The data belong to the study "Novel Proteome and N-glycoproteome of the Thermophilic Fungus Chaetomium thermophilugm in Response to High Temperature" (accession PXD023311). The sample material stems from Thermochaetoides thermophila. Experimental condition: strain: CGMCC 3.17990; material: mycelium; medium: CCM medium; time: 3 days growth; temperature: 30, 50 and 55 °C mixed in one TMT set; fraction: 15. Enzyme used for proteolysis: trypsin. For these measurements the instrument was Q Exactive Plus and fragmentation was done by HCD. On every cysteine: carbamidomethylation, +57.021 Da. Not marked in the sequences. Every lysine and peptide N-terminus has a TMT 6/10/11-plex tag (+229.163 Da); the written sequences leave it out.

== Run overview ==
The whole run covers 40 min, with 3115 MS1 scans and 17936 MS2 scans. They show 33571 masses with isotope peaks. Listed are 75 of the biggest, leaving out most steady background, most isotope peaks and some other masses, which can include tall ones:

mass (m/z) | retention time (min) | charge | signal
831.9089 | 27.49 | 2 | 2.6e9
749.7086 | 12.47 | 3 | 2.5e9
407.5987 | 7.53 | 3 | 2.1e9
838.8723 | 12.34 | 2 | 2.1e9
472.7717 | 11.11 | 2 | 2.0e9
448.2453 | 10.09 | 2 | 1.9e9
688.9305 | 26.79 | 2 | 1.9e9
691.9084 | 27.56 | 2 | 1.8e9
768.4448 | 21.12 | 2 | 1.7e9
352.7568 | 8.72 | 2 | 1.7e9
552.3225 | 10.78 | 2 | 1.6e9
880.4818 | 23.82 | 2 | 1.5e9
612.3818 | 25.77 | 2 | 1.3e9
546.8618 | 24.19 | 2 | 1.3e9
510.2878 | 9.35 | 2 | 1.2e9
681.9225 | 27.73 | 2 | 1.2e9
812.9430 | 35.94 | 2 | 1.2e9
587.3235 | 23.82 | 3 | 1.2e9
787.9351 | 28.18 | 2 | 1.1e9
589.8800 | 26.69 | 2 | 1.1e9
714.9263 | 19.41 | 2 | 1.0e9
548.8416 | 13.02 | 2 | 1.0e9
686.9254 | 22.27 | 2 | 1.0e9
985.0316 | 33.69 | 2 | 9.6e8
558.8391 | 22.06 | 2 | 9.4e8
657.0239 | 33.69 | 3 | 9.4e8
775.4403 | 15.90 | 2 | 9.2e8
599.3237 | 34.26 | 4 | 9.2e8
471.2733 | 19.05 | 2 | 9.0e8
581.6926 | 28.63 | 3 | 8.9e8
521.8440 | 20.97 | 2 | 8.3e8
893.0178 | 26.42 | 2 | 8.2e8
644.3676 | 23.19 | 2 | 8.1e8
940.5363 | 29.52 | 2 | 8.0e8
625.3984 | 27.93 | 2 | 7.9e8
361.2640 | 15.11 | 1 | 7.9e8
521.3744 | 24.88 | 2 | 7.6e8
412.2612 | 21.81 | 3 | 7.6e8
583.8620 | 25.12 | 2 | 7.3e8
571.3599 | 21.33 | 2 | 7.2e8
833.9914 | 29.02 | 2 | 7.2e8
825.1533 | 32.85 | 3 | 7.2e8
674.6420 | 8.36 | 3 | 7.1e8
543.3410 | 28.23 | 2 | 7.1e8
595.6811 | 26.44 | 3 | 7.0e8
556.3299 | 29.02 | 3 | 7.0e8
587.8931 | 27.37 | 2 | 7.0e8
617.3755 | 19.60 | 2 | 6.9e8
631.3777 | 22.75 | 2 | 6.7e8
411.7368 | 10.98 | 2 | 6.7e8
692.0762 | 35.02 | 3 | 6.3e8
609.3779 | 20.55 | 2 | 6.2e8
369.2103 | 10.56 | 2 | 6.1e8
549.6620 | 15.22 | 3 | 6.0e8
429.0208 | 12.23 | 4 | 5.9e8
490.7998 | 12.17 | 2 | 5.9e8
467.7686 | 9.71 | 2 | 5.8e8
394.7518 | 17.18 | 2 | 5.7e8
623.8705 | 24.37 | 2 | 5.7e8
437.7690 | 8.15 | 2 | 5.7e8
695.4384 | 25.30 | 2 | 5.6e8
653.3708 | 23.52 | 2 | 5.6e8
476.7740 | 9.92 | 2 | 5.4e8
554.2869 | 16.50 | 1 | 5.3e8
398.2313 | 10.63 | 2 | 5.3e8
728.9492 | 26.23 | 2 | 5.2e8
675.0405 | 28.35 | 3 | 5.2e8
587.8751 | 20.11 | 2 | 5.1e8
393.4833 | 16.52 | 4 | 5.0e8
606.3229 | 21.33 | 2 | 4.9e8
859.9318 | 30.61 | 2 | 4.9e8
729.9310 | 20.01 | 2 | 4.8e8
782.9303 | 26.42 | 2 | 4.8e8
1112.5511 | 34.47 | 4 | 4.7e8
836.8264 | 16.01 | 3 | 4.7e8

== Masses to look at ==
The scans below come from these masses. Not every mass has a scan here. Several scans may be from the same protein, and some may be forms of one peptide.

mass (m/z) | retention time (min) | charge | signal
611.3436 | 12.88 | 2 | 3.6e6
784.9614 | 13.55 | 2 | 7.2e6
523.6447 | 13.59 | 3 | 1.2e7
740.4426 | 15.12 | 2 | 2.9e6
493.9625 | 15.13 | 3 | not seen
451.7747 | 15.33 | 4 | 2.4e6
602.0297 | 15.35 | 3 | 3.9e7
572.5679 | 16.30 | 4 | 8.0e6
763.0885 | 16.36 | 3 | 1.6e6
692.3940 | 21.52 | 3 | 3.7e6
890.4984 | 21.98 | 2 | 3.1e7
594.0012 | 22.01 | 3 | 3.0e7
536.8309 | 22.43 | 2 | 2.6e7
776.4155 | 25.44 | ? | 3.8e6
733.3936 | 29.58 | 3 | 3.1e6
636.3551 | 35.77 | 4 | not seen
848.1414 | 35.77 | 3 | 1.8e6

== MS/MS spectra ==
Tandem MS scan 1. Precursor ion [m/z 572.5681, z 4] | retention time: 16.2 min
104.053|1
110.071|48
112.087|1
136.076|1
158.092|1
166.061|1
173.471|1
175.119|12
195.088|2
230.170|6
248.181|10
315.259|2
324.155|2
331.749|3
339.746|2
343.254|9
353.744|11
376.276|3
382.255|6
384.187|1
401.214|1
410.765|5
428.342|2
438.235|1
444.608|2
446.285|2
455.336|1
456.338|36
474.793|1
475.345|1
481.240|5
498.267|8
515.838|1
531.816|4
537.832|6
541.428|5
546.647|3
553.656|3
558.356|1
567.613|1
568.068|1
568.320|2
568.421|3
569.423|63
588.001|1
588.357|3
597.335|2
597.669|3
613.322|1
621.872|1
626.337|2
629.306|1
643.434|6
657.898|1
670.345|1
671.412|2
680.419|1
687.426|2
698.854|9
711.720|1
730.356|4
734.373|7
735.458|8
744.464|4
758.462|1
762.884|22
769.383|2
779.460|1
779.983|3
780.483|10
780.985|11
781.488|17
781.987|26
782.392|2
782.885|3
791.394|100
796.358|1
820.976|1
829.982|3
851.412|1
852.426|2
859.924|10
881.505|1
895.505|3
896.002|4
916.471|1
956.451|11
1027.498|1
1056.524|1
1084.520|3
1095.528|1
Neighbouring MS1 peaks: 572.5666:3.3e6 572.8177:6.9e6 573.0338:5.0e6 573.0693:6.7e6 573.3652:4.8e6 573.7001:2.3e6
Sequences that fit:
1. IIIHGGAGNIRPETMPPER (confidence 99%)
Fragment ions:
- 791.394: y(15)(2+)
- 569.423: b(3)
- 110.071: imm(H)
- 456.338: b(2)
- 762.884: y(14)(2+)
- 175.119: y(1)
- 353.744: b(4)(2+)
- 956.451: y(8)
- 859.924: y(16)(2+)
- 343.254: b(1)
- 698.854: y(12)(2+)
- 498.267: y(4)
- 734.373: y(13)(2+)
- 382.255: b(5)(2+)
- 230.170: cleaved tag
- 410.765: b(6)(2+)
- 481.240: y(4)-17
- 541.428: a(3)
- 531.816: b(9)(2+)
- 896.002: b(15)(2+) iso1
- 730.356: y(6)
- 782.885: y(15)-17(2+)
- 553.656: b(14)(3+)
- 588.357: b(10)(2+)
- 829.982: b(14)(2+)
- 895.505: b(15)(2+)
- 597.669: b(15)(3+) iso1
- 315.259: a(1)
- 446.285: b(7)(2+)
- 428.342: a(2)
- 597.335: b(15)(3+)
- 324.155: PPE internal
- 195.088: HG internal
- 568.320: prec-18(4+) iso1
- 782.392: y(15)-18(2+)
- 444.608: b(11)(3+)
- 629.306: y(5)
- 1095.528: y(9)-17
- 384.187: y(3)-17
- 670.345: y(11)(2+)
- 104.053: imm(M)
- 568.068: prec-18(4+)
- 613.322: y(10)(2+)
- 474.793: b(8)(2+)
- 158.092: y(1)-17
- 112.087: imm(R-17)
- 657.898: b(11)-17(2+)
- 401.214: y(3)
- 820.976: b(14)-18(2+)
- 779.460: b(13)(2+)
- 851.412: y(16)-17(2+)
- 916.471: y(17)(2+)

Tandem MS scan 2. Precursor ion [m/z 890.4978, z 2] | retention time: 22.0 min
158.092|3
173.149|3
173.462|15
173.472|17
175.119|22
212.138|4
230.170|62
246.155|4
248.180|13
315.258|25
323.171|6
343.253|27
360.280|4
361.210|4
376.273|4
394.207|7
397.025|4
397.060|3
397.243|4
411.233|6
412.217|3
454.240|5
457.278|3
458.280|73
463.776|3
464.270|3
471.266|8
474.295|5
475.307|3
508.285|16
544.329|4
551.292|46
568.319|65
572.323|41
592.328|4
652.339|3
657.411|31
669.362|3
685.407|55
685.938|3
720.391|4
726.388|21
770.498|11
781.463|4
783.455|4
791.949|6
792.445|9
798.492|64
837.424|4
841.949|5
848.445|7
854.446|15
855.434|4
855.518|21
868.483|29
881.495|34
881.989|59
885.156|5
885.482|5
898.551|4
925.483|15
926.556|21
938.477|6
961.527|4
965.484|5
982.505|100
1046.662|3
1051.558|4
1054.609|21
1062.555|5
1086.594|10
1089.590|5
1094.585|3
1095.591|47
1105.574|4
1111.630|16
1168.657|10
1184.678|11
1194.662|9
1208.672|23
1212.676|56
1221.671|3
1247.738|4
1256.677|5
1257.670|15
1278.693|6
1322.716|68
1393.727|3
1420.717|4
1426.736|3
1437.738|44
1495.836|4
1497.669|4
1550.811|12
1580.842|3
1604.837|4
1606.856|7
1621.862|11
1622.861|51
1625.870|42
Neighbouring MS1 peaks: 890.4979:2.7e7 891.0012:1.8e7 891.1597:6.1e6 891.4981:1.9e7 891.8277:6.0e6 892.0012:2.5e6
Sequences that fit:
1. IDNLIGAQGTPPQAR (confidence 99%)
Fragment ions:
- 982.505: y(10)
- 458.280: b(2)
- 1322.716: y(13)
- 568.319: y(5)
- 798.492: b(5)
- 230.170: cleaved tag
- 881.989: prec-17(2+)
- 1212.676: b(10)
- 685.407: b(4)
- 1095.591: y(11)
- 551.292: y(5)-17
- 1437.738: y(14)
- 572.323: b(3)
- 881.495: prec-18(2+)
- 657.411: a(4)
- 343.253: b(1)
- 315.258: a(1)
- 1208.672: y(12)
- 175.119: y(1)
- 1054.609: b(8)
- 855.518: b(6)
- 926.556: b(7)
- 726.388: y(7)
- 1111.630: b(9)
- 925.483: y(9)
- 854.446: y(8)
- 770.498: a(5)
- 1184.678: a(10)
- 1194.662: b(10)-18
- 471.266: y(4)
- 394.207: PPQA internal
- 323.171: PPQ internal
- 965.484: y(10)-17
- 454.240: y(4)-17
- 837.424: y(8)-17
- 246.155: y(2)
- 544.329: a(3)
- 898.551: a(7)
- 1420.717: y(14)-17
- 781.463: b(5)-17
- 669.362: y(6)
- 158.092: y(1)-17
- 652.339: y(6)-17

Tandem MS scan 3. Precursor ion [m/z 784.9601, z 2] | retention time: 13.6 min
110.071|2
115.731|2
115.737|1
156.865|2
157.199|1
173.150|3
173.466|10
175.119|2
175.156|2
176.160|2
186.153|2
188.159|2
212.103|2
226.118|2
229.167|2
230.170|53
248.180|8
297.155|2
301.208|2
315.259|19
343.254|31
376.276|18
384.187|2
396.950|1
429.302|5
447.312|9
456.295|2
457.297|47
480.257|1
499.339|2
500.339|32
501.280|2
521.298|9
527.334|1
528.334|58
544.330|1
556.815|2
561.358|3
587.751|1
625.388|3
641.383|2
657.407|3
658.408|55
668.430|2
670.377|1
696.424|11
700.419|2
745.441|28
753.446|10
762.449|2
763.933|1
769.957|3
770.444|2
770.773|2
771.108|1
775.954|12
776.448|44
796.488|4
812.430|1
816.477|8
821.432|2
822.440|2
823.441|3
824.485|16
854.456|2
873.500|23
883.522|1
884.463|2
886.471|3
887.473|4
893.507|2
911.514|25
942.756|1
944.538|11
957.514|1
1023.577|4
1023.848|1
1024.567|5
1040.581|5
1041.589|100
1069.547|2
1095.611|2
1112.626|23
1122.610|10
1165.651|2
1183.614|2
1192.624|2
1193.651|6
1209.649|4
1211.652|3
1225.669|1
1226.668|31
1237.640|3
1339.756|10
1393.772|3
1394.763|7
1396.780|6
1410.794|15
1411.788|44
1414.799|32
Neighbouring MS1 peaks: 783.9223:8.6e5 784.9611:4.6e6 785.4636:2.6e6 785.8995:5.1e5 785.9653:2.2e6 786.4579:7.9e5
Sequences that fit:
1. INAPAGASPNAK (confidence 99%)
Fragment ions:
- 1041.589: y(9)
- 528.334: b(3)
- 658.408: y(4)
- 230.170: cleaved tag
- 457.297: b(2)
- 776.448: prec-17(2+)
- 500.339: a(3)
- 1226.668: y(11)
- 343.254: b(1)
- 745.441: y(5)
- 911.514: b(8)
- 873.500: y(7)
- 1112.626: y(10)
- 315.259: a(1)
- 376.276: y(1)
- 824.485: b(7)
- 775.954: prec-18(2+)
- 696.424: b(5)
- 944.538: y(8)
- 753.446: b(6)
- 1122.610: b(10)
- 521.298: y(9)(2+)
- 447.312: y(2)
- 816.477: y(6)
- 1193.651: b(11)
- 1024.567: y(9)-17
- 429.302: a(2)
- 1209.649: y(11)-17
- 796.488: a(7)
- 1023.577: y(9)-18
- 561.358: y(3)
- 625.388: b(4)
- 893.507: b(8)-18
- 1165.651: a(11)
- 556.815: y(10)(2+)
- 668.430: a(5)
- 297.155: APAG internal
- 226.118: PAG internal
- 384.187: PAGAS internal
- 641.383: y(4)-17
- 212.103: PN internal
- 883.522: a(8)
- 544.330: y(3)-17

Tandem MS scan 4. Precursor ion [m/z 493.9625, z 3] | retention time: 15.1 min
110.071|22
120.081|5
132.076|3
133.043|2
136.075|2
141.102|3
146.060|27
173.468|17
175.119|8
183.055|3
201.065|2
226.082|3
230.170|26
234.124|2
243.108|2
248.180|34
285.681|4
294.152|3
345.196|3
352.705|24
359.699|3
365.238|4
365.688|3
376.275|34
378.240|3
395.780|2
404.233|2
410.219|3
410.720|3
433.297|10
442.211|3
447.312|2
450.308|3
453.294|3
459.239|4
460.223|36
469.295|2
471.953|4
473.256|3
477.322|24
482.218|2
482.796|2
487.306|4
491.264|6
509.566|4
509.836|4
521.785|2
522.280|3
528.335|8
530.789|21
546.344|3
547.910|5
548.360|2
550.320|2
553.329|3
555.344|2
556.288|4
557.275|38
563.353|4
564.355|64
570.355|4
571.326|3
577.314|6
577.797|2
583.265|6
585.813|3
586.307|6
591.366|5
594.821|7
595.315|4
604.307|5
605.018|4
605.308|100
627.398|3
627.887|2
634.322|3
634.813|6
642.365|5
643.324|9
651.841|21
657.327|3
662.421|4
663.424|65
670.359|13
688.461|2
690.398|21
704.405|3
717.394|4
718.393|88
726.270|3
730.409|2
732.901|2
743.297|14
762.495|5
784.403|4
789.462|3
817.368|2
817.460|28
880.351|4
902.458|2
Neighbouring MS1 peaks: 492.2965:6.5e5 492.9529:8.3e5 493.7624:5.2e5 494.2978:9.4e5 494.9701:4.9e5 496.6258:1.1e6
Sequences that fit:
1. SSSNLVVSTK (confidence 99%)
Fragment ions:
- 605.308: b(4)
- 718.393: b(5)
- 663.424: y(4)
- 564.355: y(3)
- 376.275: y(1)
- 817.460: b(6)
- 230.170: cleaved tag
- 477.322: y(2)
- 690.398: a(5)
- 577.314: a(4)
- 491.264: b(3)
- 762.495: y(5)
- 789.462: a(6)
- 473.256: b(3)-18
- 546.344: y(3)-18
- 404.233: b(2)

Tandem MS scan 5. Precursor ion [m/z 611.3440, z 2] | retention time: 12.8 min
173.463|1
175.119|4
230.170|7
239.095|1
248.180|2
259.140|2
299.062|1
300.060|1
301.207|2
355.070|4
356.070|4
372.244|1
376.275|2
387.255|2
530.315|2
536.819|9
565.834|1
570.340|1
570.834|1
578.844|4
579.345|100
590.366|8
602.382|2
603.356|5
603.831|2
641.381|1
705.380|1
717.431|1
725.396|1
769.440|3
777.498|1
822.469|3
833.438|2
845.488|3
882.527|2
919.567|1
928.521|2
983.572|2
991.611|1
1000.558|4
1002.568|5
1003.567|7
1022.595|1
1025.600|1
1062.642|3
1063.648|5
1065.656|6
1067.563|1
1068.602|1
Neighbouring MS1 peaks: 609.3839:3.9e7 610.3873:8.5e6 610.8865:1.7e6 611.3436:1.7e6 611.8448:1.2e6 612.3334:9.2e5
Sequences that fit:
1. M[Oxidation]QSLQITR (confidence 90%)
Fragment ions:
- 579.345: prec-64(2+)
- 230.170: cleaved tag
- 175.119: y(1)
- 769.440: b(5)-64
- 845.488: y(7)
- 833.438: b(5)
- 259.140: y(2)-17
- 882.527: b(6)-64
- 983.572: b(7)-64
- 641.381: b(4)-64
- 717.431: y(6)
- 705.380: b(4)

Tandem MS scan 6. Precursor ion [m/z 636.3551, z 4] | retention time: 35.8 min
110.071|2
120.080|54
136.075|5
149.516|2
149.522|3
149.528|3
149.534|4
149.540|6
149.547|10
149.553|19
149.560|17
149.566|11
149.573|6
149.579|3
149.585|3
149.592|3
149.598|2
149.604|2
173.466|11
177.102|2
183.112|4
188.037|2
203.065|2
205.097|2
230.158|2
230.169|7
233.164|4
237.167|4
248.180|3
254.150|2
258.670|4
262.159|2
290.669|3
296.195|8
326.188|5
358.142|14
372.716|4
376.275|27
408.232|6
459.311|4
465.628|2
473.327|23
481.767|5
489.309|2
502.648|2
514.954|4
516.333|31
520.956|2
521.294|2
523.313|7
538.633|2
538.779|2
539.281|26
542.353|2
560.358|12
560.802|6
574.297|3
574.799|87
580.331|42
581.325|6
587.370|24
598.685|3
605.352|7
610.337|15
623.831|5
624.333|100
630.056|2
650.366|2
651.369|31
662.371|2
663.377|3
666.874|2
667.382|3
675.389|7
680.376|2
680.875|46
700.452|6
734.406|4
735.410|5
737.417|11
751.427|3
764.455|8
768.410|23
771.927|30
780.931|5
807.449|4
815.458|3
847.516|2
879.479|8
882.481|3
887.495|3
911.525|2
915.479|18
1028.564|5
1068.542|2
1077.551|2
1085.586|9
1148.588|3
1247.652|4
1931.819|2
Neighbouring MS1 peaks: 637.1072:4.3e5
Sequences that fit:
1. LTHYAFDAVLLSAFLAGM[Oxidation]K (confidence 99%)
Fragment ions:
- 624.333: b(9)(2+)
- 574.799: b(8)(2+)
- 120.080: imm(F)
- 680.875: b(10)(2+)
- 580.331: y(3)
- 651.369: y(4)
- 516.333: y(3)-64
- 771.927: b(12)-18(2+)
- 376.275: y(1)
- 539.281: b(7)(2+)
- 587.370: y(4)-64
- 737.417: b(11)(2+)
- 764.455: y(5)
- 230.169: cleaved tag
- 523.313: y(2)
- 700.452: y(5)-64
- 408.232: b(5)(2+)
- 326.188: y(4)(2+)
- 136.075: imm(Y)
- 481.767: b(6)(2+)
- 780.931: b(12)(2+)
- 258.670: y(3)-64(2+)
- 807.449: b(13)-18(2+)
- 1247.652: b(9)
- 459.311: y(2)-64
- 372.716: b(4)(2+)
- 290.669: y(3)(2+)
- 1148.588: b(8)
- 815.458: b(5)
- 110.071: imm(H)
- 1077.551: b(7)
- 262.159: y(2)(2+)
- 230.158: y(2)-64(2+)
- 847.516: y(6)-64
- 911.525: y(6)
Likely also present: FDLYFLGFDSPK (3+), giving y(2) 473.327, y(3) 560.358, b(3) 605.352, y(4) 675.389, b(4) 768.410, y(6) 879.479, b(5) 915.479, b(6) 1028.564, b(7) 1085.586

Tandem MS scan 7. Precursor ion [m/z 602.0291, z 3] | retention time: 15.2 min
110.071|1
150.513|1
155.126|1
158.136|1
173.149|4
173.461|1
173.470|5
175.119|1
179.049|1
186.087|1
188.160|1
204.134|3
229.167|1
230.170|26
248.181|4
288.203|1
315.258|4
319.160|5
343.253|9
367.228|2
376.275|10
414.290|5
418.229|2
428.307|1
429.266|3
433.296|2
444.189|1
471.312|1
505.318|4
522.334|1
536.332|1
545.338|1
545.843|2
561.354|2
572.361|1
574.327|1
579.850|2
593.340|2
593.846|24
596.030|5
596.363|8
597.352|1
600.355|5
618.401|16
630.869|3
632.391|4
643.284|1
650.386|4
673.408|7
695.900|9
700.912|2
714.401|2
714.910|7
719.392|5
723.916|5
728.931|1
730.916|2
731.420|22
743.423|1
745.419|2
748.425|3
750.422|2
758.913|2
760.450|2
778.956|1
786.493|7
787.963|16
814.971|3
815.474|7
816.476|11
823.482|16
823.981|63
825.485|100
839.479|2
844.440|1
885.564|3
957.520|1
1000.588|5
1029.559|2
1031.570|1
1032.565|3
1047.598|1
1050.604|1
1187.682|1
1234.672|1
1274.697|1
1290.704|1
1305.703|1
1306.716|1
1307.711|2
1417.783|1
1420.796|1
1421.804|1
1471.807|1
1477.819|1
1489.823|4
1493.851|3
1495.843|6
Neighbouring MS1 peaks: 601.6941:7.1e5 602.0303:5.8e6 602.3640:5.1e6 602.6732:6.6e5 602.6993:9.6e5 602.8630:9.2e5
Sequences that fit:
1. LAGENKDLEK (confidence 99%)
Fragment ions:
- 230.170: cleaved tag
- 593.846: b(7)(2+)
- 731.420: y(9)(2+)
- 618.401: y(3)
- 376.275: y(1)
- 343.253: b(1)
- 695.900: y(8)(2+)
- 596.363: prec-18(3+) iso1
- 714.910: b(9)(2+)
- 414.290: b(2)
- 596.030: prec-18(3+)
- 600.355: b(4)
- 315.258: a(1)
- 505.318: y(2)
- 650.386: b(8)(2+)
- 714.401: b(5)
- 545.843: y(5)(2+)
- 471.312: b(3)
- 536.332: b(6)(2+)
- 572.361: a(4)

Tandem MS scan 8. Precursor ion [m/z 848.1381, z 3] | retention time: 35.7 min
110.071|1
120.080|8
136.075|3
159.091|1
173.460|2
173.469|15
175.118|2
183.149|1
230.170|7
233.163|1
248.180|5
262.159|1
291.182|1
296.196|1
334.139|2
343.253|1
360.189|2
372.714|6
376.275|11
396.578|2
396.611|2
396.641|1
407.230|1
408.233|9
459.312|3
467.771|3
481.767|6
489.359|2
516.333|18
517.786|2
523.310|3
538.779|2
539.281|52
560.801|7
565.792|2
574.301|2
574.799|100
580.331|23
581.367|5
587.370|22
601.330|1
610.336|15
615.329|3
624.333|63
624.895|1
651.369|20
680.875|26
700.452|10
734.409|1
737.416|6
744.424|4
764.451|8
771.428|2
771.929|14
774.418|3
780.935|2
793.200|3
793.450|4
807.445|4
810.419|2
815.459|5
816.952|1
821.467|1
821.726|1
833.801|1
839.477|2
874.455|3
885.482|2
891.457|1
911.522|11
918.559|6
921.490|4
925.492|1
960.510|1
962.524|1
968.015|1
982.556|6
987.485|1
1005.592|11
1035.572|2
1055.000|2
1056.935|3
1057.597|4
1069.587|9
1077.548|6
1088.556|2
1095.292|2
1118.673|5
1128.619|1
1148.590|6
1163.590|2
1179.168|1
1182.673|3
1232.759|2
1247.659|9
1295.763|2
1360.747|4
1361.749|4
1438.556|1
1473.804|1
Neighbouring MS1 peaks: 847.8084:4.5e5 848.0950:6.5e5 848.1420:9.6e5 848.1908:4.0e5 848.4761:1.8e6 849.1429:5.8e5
Same neutral mass as scan 6, at another charge and at about the same time. Shared peaks include that scan's b(12)(2+), y(1), y(2), y(2)(2+), y(3), y(4), y(5) and y(6).
Sequences that fit:
1. LTHYAFDAVLLSAFLAGM[Oxidation]K (confidence 99%)
Fragment ions:
- 574.799: b(8)(2+)
- 624.333: b(9)(2+)
- 539.281: b(7)(2+)
- 680.875: b(10)(2+)
- 580.331: y(3)
- 587.370: y(4)-64
- 651.369: y(4)
- 516.333: y(3)-64
- 771.929: b(12)-18(2+)
- 1005.592: y(8)-64
- 376.275: y(1)
- 911.522: y(6)
- 700.452: y(5)-64
- 1247.659: b(9)
- 408.233: b(5)(2+)
- 1069.587: y(8)
- 764.451: y(5)
- 120.080: imm(F)
- 230.170: cleaved tag
- 982.556: y(7)
- 1077.548: b(7)
- 737.416: b(11)(2+)
- 918.559: y(7)-64
- 372.714: b(4)(2+)
- 1148.590: b(8)
- 481.767: b(6)(2+)
- 815.459: b(5)
- 1118.673: y(9)-64
- 807.445: b(13)-18(2+)
- 744.424: b(4)
- 1361.749: b(10) iso1
- 1360.747: b(10)
- 459.312: y(2)-64
- 523.310: y(2)
- 136.075: imm(Y)
- 1182.673: y(9)
- 615.329: b(9)-18(2+)
- 334.139: AFD internal
- 565.792: b(8)-18(2+)
- 1295.763: y(10)
- 780.935: b(12)(2+)
- 343.253: b(1)
- 291.182: b(3)(2+)
- 110.071: imm(H)
- 262.159: y(2)(2+)
- 962.524: b(6)

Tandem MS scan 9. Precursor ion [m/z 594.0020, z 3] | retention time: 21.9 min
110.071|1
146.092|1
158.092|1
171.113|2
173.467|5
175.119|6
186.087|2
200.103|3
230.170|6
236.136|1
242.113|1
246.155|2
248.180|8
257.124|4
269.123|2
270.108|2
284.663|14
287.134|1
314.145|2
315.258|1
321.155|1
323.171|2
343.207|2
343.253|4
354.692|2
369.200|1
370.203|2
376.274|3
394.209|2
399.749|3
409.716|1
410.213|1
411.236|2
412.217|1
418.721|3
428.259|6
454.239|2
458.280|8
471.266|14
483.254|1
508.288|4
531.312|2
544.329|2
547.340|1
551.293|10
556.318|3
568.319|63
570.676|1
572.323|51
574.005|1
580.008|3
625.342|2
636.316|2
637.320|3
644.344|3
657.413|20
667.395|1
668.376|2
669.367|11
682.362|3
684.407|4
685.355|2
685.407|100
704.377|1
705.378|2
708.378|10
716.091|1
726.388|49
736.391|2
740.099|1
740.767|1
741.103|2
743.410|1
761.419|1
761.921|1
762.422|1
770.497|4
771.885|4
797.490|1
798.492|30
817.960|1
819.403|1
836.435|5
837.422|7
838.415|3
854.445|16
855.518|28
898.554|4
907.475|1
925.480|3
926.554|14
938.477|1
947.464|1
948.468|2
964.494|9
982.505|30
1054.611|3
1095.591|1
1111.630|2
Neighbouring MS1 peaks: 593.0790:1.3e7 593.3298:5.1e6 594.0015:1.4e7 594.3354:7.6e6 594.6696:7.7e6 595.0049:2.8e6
The same neutral mass as scan 2, in a different charge state and at about the same time. Shared peaks include scan 2's y(4), y(5), y(6), y(7), y(8), y(9), y(10) and y(11).
Sequences that fit:
1. IDNLIGAQGTPPQAR (confidence 99%)
Fragment ions:
- 685.407: b(4)
- 568.319: y(5)
- 572.323: b(3)
- 726.388: y(7)
- 798.492: b(5)
- 982.505: y(10)
- 855.518: b(6)
- 657.413: a(4)
- 854.445: y(8)
- 471.266: y(4)
- 284.663: y(5)(2+)
- 926.554: b(7)
- 669.367: y(6)
- 551.293: y(5)-17
- 708.378: y(7)-18
- 964.494: y(10)-18
- 458.280: b(2)
- 837.422: y(8)-17
- 230.170: cleaved tag
- 175.119: y(1)
- 836.435: y(8)-18
- 770.497: a(5)
- 257.124: GAQ internal
- 343.253: b(1)
- 898.554: a(7)
- 200.103: AQ internal
- 418.721: y(8)-18(2+)
- 925.480: y(9)
- 1054.611: b(8)
- 171.113: IG internal
- 454.239: y(4)-17
- 186.087: QG internal
- 544.329: a(3)
- 323.171: PPQ internal
- 269.123: QGT-18 internal
- 1111.630: b(9)
- 314.145: GAQG internal
- 668.376: b(4)-17
- 394.209: PPQA internal
- 246.155: y(2)
- 354.692: y(7)-18(2+)
- 907.475: y(9)-18
- 667.395: b(4)-18
- 1095.591: y(11)
- 287.134: QGT internal
- 158.092: y(1)-17
- 236.136: y(4)(2+)
- 315.258: a(1)

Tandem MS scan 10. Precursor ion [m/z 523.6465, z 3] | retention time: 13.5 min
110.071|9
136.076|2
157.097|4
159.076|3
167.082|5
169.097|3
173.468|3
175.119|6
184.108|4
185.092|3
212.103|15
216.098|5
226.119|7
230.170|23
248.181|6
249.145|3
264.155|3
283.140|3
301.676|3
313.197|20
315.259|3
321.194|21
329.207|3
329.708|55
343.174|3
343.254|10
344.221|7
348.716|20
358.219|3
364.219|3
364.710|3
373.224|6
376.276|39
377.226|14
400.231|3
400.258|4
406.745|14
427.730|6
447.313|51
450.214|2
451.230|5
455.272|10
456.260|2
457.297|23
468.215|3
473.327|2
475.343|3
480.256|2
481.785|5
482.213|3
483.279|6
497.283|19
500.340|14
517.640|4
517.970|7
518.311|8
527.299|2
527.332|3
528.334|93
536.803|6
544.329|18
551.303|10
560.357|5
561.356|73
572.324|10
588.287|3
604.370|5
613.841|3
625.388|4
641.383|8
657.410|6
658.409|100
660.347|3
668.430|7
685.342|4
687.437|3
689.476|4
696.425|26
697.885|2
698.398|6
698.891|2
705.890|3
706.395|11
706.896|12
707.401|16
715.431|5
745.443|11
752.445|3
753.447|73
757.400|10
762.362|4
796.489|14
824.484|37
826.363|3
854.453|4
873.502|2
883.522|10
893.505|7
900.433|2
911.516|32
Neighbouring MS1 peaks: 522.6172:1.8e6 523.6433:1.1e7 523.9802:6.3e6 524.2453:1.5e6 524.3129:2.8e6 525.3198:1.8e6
Same neutral mass as scan 3, at another charge and at about the same time. The peaks in common include scan 3's b(7), b(8), y(1), y(2), y(3), y(4), y(5) and y(7).
Sequences that fit:
1. INAPAGASPNAK (confidence 90%)
Fragment ions:
- 658.409: y(4)
- 528.334: b(3)
- 561.356: y(3)
- 753.447: b(6)
- 329.708: y(4)(2+)
- 447.313: y(2)
- 376.276: y(1)
- 824.484: b(7)
- 911.516: b(8)
- 696.425: b(5)
- 457.297: b(2)
- 230.170: cleaved tag
- 321.194: y(4)-17(2+)
- 544.329: y(3)-17
- 212.103: PN internal
- 500.340: a(3)
- 796.489: a(7)
- 745.443: y(5)
- 883.522: a(8)
- 343.254: b(1)
- 641.383: y(4)-17
- 893.505: b(8)-18
- 517.970: prec-17(3+)
- 226.119: PAG internal
- 668.430: a(5)
- 373.224: y(5)(2+)
- 167.082: SP-18 internal
- 216.098: GAS internal
- 184.108: PN-28 internal
- 517.640: prec-18(3+)
- 625.388: b(4)
- 157.097: SP-28 internal
- 185.092: SP internal
- 315.259: a(1)
- 283.140: NAP internal
- 364.710: y(5)-17(2+)
- 613.841: y(11)(2+)
- 364.219: y(5)-18(2+)
- 159.076: AS internal
- 400.231: y(6)-17(2+)
- 169.097: AP internal
- 873.502: y(7)

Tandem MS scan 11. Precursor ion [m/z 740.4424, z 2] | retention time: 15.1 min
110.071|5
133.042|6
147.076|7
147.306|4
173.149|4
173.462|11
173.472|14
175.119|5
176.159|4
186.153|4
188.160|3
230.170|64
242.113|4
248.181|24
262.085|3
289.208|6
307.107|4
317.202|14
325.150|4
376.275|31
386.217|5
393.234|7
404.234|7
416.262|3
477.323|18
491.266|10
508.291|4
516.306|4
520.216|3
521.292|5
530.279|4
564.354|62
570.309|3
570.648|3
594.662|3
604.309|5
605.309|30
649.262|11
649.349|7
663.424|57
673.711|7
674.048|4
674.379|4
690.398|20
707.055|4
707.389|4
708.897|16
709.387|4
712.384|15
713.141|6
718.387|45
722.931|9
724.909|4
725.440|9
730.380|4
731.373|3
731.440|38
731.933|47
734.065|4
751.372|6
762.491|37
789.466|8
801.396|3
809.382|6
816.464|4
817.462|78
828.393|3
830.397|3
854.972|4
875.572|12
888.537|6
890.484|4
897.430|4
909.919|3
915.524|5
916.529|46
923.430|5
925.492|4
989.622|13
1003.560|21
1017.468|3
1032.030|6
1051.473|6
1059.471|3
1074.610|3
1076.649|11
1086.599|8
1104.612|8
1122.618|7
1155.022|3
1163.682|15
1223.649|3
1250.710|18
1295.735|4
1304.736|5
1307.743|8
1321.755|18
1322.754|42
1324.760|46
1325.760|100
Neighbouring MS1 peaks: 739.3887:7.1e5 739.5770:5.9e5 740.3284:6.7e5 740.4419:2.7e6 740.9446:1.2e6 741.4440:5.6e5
Same neutral mass as scan 4, at another charge and at about the same time. Recurring here: scan 4's b(4), b(5), b(6), y(1), y(2), y(3), y(4) and y(5).
Sequences that fit:
1. SSSNLVVSTK (confidence 99%)
Fragment ions:
- 817.462: b(6)
- 230.170: cleaved tag
- 564.354: y(3)
- 663.424: y(4)
- 731.933: prec-17(2+)
- 916.529: b(7)
- 718.387: b(5)
- 731.440: prec-18(2+)
- 762.491: y(5)
- 376.275: y(1)
- 605.309: b(4)
- 1003.560: b(8)
- 690.398: a(5)
- 477.323: y(2)
- 1163.682: y(9)
- 317.202: b(1)
- 989.622: y(7)
- 875.572: y(6)
- 1076.649: y(8)
- 491.266: b(3)
- 1086.599: b(9)-18
- 1104.612: b(9)
- 789.466: a(6)
- 404.234: b(2)
- 289.208: a(1)
- 888.537: a(7)

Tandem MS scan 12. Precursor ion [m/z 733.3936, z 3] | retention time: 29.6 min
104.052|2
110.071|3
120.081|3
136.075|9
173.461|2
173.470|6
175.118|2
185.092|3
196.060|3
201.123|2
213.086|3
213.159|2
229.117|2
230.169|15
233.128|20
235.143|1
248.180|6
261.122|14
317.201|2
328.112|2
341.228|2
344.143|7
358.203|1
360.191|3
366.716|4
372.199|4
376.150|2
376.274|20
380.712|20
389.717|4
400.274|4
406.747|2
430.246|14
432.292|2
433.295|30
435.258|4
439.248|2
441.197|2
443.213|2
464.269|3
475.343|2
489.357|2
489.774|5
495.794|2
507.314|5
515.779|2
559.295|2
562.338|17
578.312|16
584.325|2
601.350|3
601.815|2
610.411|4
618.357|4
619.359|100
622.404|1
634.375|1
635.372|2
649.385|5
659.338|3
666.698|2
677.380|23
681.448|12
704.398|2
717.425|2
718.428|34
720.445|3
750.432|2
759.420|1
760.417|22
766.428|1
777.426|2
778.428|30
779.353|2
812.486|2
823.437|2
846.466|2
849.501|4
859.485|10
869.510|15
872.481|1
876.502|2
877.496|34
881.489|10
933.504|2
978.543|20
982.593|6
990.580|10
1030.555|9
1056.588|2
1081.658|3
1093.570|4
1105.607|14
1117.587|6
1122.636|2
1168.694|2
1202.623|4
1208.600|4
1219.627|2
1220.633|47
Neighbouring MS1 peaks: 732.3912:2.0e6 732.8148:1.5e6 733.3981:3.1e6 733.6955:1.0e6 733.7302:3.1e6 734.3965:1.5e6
Sequences that fit:
1. SFNVTVLDDPYVGEGK (confidence 99%)
Fragment ions:
- 619.359: y(4)
- 1220.633: b(9)
- 718.428: y(5)
- 877.496: b(6)
- 433.295: y(2)
- 778.428: b(5)
- 677.380: b(4)
- 760.417: b(5)-18
- 978.543: y(7)
- 233.128: PY-28 internal
- 376.274: y(1)
- 562.338: y(3)
- 578.312: b(3)
- 230.169: cleaved tag
- 261.122: PY internal
- 1105.607: b(8)
- 881.489: y(6)
- 990.580: b(7)
- 859.485: b(6)-18
- 136.075: imm(Y)
- 344.143: LDD internal
- 649.385: a(4)
- 489.774: y(7)(2+)
- 1202.623: b(9)-18
- 1093.570: y(8)
- 849.501: a(6)
- 1208.600: y(9)
- 464.269: b(2)
- 185.092: DP-28 internal
- 213.086: DP internal
- 120.081: imm(F)
- 360.191: PYV internal
- 601.350: y(4)-18
- 443.213: VLDD internal
- 328.112: DDP internal
- 229.117: LD internal
- 201.123: VT internal
- 376.150: DPY internal
- 317.201: b(1)
- 441.197: LDDP internal
- 750.432: a(5)
- 213.159: VL internal
Likely also present: AVPLAMGLVSPSNPQMK (3+), giving b(2) 400.274, y(2) 507.314, b(4) 610.411, y(3) 635.372, b(5) 681.448, b(6) 812.486, y(5) 846.466, b(7) 869.510, y(6) 933.504, b(8) 982.593, y(7) 1030.555, b(9) 1081.658, y(8) 1117.587, b(10) 1168.694

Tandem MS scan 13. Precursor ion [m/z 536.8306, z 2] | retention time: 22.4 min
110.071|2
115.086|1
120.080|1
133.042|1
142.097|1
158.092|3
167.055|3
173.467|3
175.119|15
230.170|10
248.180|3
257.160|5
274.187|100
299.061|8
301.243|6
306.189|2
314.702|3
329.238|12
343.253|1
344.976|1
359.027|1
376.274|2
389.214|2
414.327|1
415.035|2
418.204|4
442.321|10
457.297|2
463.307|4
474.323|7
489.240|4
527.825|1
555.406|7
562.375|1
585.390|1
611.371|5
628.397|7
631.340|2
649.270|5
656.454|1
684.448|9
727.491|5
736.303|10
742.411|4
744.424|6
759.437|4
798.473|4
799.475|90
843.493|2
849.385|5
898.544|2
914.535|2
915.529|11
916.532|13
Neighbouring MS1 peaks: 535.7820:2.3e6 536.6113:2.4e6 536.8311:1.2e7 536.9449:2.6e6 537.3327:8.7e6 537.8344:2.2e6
Sequences that fit:
1. VLLEDVR (confidence 99%)
Fragment ions:
- 274.187: y(2)
- 799.475: b(5)
- 175.119: y(1)
- 329.238: b(1)
- 442.321: b(2)
- 230.170: cleaved tag
- 684.448: b(4)
- 555.406: b(3)
- 744.424: y(6)
- 301.243: a(1)
- 257.160: y(2)-17
- 158.092: y(1)-17
- 898.544: b(6)
- 389.214: y(3)
- 631.340: y(5)
- 527.825: prec-18(2+)
- 656.454: a(4)
- 414.327: a(2)

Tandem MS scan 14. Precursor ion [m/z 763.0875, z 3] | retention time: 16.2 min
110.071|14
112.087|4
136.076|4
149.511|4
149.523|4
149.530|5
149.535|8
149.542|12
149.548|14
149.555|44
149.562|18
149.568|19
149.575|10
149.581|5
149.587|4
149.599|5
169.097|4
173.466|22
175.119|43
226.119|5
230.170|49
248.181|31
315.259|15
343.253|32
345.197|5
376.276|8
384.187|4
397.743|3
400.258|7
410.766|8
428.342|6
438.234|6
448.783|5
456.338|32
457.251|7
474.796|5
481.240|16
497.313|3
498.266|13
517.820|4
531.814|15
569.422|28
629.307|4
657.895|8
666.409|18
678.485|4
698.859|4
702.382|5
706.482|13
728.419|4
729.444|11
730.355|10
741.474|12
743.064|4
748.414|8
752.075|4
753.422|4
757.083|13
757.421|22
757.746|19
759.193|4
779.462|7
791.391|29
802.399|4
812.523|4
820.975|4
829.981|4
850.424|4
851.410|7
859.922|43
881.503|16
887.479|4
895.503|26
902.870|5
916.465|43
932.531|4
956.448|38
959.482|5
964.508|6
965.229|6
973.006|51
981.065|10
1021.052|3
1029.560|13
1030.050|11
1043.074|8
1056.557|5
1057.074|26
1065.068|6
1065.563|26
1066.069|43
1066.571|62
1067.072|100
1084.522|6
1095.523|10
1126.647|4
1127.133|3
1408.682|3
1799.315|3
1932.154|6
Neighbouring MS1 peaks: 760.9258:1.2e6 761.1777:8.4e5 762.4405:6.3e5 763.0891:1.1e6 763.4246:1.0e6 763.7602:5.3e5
The same neutral mass as scan 1, in a different charge state and at about the same time. Recurring here: scan 1's y(4), y(5), y(6), y(8), y(12)(2+), y(15)(2+), y(16)(2+) and y(17)(2+).
Sequences that fit:
1. IIIHGGAGNIRPETMPPER (confidence 99%)
Fragment ions:
- 973.006: y(18)(2+)
- 230.170: cleaved tag
- 859.922: y(16)(2+)
- 175.119: y(1)
- 916.465: y(17)(2+)
- 956.448: y(8)
- 456.338: b(2)
- 343.253: b(1)
- 791.391: y(15)(2+)
- 569.422: b(3)
- 895.503: b(15)(2+)
- 1057.074: b(18)(2+)
- 757.421: prec-17(3+)
- 666.409: b(11)(2+)
- 481.240: y(4)-17
- 531.814: b(9)(2+)
- 315.259: a(1)
- 110.071: imm(H)
- 757.083: prec-18(3+)
- 498.266: y(4)
- 706.482: b(4)
- 1095.523: y(9)-17
- 730.355: y(6)
- 657.895: b(11)-17(2+)
- 410.766: b(6)(2+)
- 779.462: b(13)(2+)
- 851.410: y(16)-17(2+)
- 428.342: a(2)
- 474.796: b(8)(2+)
- 629.307: y(5)
- 820.975: b(14)-18(2+)
- 829.981: b(14)(2+)
- 678.485: a(4)
- 384.187: y(3)-17
- 112.087: imm(R-17)
- 698.859: y(12)(2+)

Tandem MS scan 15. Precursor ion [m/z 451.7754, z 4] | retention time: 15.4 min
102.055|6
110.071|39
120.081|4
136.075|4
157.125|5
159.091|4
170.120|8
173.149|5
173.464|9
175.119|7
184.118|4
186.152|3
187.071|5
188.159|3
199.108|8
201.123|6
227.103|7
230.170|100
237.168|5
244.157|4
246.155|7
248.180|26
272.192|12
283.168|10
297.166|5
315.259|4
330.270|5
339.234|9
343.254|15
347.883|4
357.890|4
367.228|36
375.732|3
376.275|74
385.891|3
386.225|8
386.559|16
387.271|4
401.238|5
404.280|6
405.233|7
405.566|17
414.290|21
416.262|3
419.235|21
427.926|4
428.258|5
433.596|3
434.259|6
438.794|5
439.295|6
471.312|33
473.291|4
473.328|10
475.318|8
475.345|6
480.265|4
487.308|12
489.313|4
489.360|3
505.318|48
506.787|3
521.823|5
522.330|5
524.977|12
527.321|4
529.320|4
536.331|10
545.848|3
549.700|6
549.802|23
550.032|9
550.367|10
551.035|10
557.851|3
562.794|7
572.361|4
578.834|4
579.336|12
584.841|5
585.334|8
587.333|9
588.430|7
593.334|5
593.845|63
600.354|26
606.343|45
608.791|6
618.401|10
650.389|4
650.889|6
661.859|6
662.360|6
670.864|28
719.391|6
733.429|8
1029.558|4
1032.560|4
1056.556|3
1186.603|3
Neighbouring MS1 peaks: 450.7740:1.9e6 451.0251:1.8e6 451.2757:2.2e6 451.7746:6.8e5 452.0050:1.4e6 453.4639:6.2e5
Same neutral mass as scan 7, in a different charge state and at about the same time. Shared peaks include scan 7's b(4), b(6)(2+), b(7)(2+), b(8)(2+), y(1), y(2), y(3) and y(5)(2+).
Sequences that fit:
1. LAGENKDLEK (confidence 99%)
Fragment ions:
- 230.170: cleaved tag
- 376.275: y(1)
- 593.845: b(7)(2+)
- 505.318: y(2)
- 471.312: b(3)
- 600.354: b(4)
- 414.290: b(2)
- 343.254: b(1)
- 487.308: y(2)-18
- 618.401: y(3)
- 536.331: b(6)(2+)
- 587.333: NKD internal
- 733.429: y(4)
- 585.334: b(7)-17(2+)
- 650.889: b(8)(2+) iso1
- 102.055: imm(E)
- 584.841: b(7)-18(2+)
- 650.389: b(8)(2+)
- 244.157: y(2)-18(2+)
- 572.361: a(4)
- 315.259: a(1)
- 527.321: b(6)-18(2+)
- 545.848: y(5)(2+)

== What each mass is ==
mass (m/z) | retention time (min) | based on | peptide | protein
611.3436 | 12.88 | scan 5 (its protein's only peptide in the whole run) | M[Oxidation]QSLQITR | Signal recognition particle subunit SRP68 (G0S5V2) (rests on one peptide)
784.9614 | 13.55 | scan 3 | INAPAGASPNAK | POM33
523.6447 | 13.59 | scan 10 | INAPAGASPNAK | POM33
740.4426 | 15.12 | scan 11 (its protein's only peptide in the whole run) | SSSNLVVSTK | Maintenance of ploidy protein mob2 (G0SDS1) (rests on one peptide)
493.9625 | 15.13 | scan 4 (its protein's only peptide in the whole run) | SSSNLVVSTK | Maintenance of ploidy protein mob2 (G0SDS1) (rests on one peptide)
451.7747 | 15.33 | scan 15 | LAGENKDLEK | DUF1748-domain-containing protein (G0S2N5)
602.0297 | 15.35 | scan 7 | LAGENKDLEK | DUF1748-domain-containing protein (G0S2N5)
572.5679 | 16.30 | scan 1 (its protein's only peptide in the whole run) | IIIHGGAGNIRPETMPPER | L-asparaginase-like protein (G0SAB3) (rests on one peptide)
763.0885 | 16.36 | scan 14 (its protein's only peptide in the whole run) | IIIHGGAGNIRPETMPPER | L-asparaginase-like protein (G0SAB3) (rests on one peptide)
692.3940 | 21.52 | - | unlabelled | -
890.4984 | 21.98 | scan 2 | IDNLIGAQGTPPQAR | POM33
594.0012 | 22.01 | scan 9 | IDNLIGAQGTPPQAR | POM33
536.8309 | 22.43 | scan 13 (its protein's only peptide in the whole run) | VLLEDVR | Uncharacterized protein (G0S8P4) (rests on one peptide)
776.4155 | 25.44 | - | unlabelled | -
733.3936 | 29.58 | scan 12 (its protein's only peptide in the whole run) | SFNVTVLDDPYVGEGK | Translation initiation factor eIF2B subunit delta (G0S811) (rests on one peptide)
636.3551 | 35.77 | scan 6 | LTHYAFDAVLLSAFLAGM[Oxidation]K | DUF1748-domain-containing protein (G0S2N5)
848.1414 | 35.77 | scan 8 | LTHYAFDAVLLSAFLAGM[Oxidation]K | DUF1748-domain-containing protein (G0S2N5)

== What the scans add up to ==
- Scans 2, 3, 9 and 10: 2 peptides of Nucleoporin POM33 (POM33, G0S6T0, Chaetomium thermophilum). These scans cover residues 148-159 and 240-254 of its 287 residues.
- Scans 6, 7, 8 and 15: 2 peptides of DUF1748-domain-containing protein (CTHT_0017870, G0S2N5, Chaetomium thermophilum). These scans cover residues 17-35 and 47-56 of its 86 residues.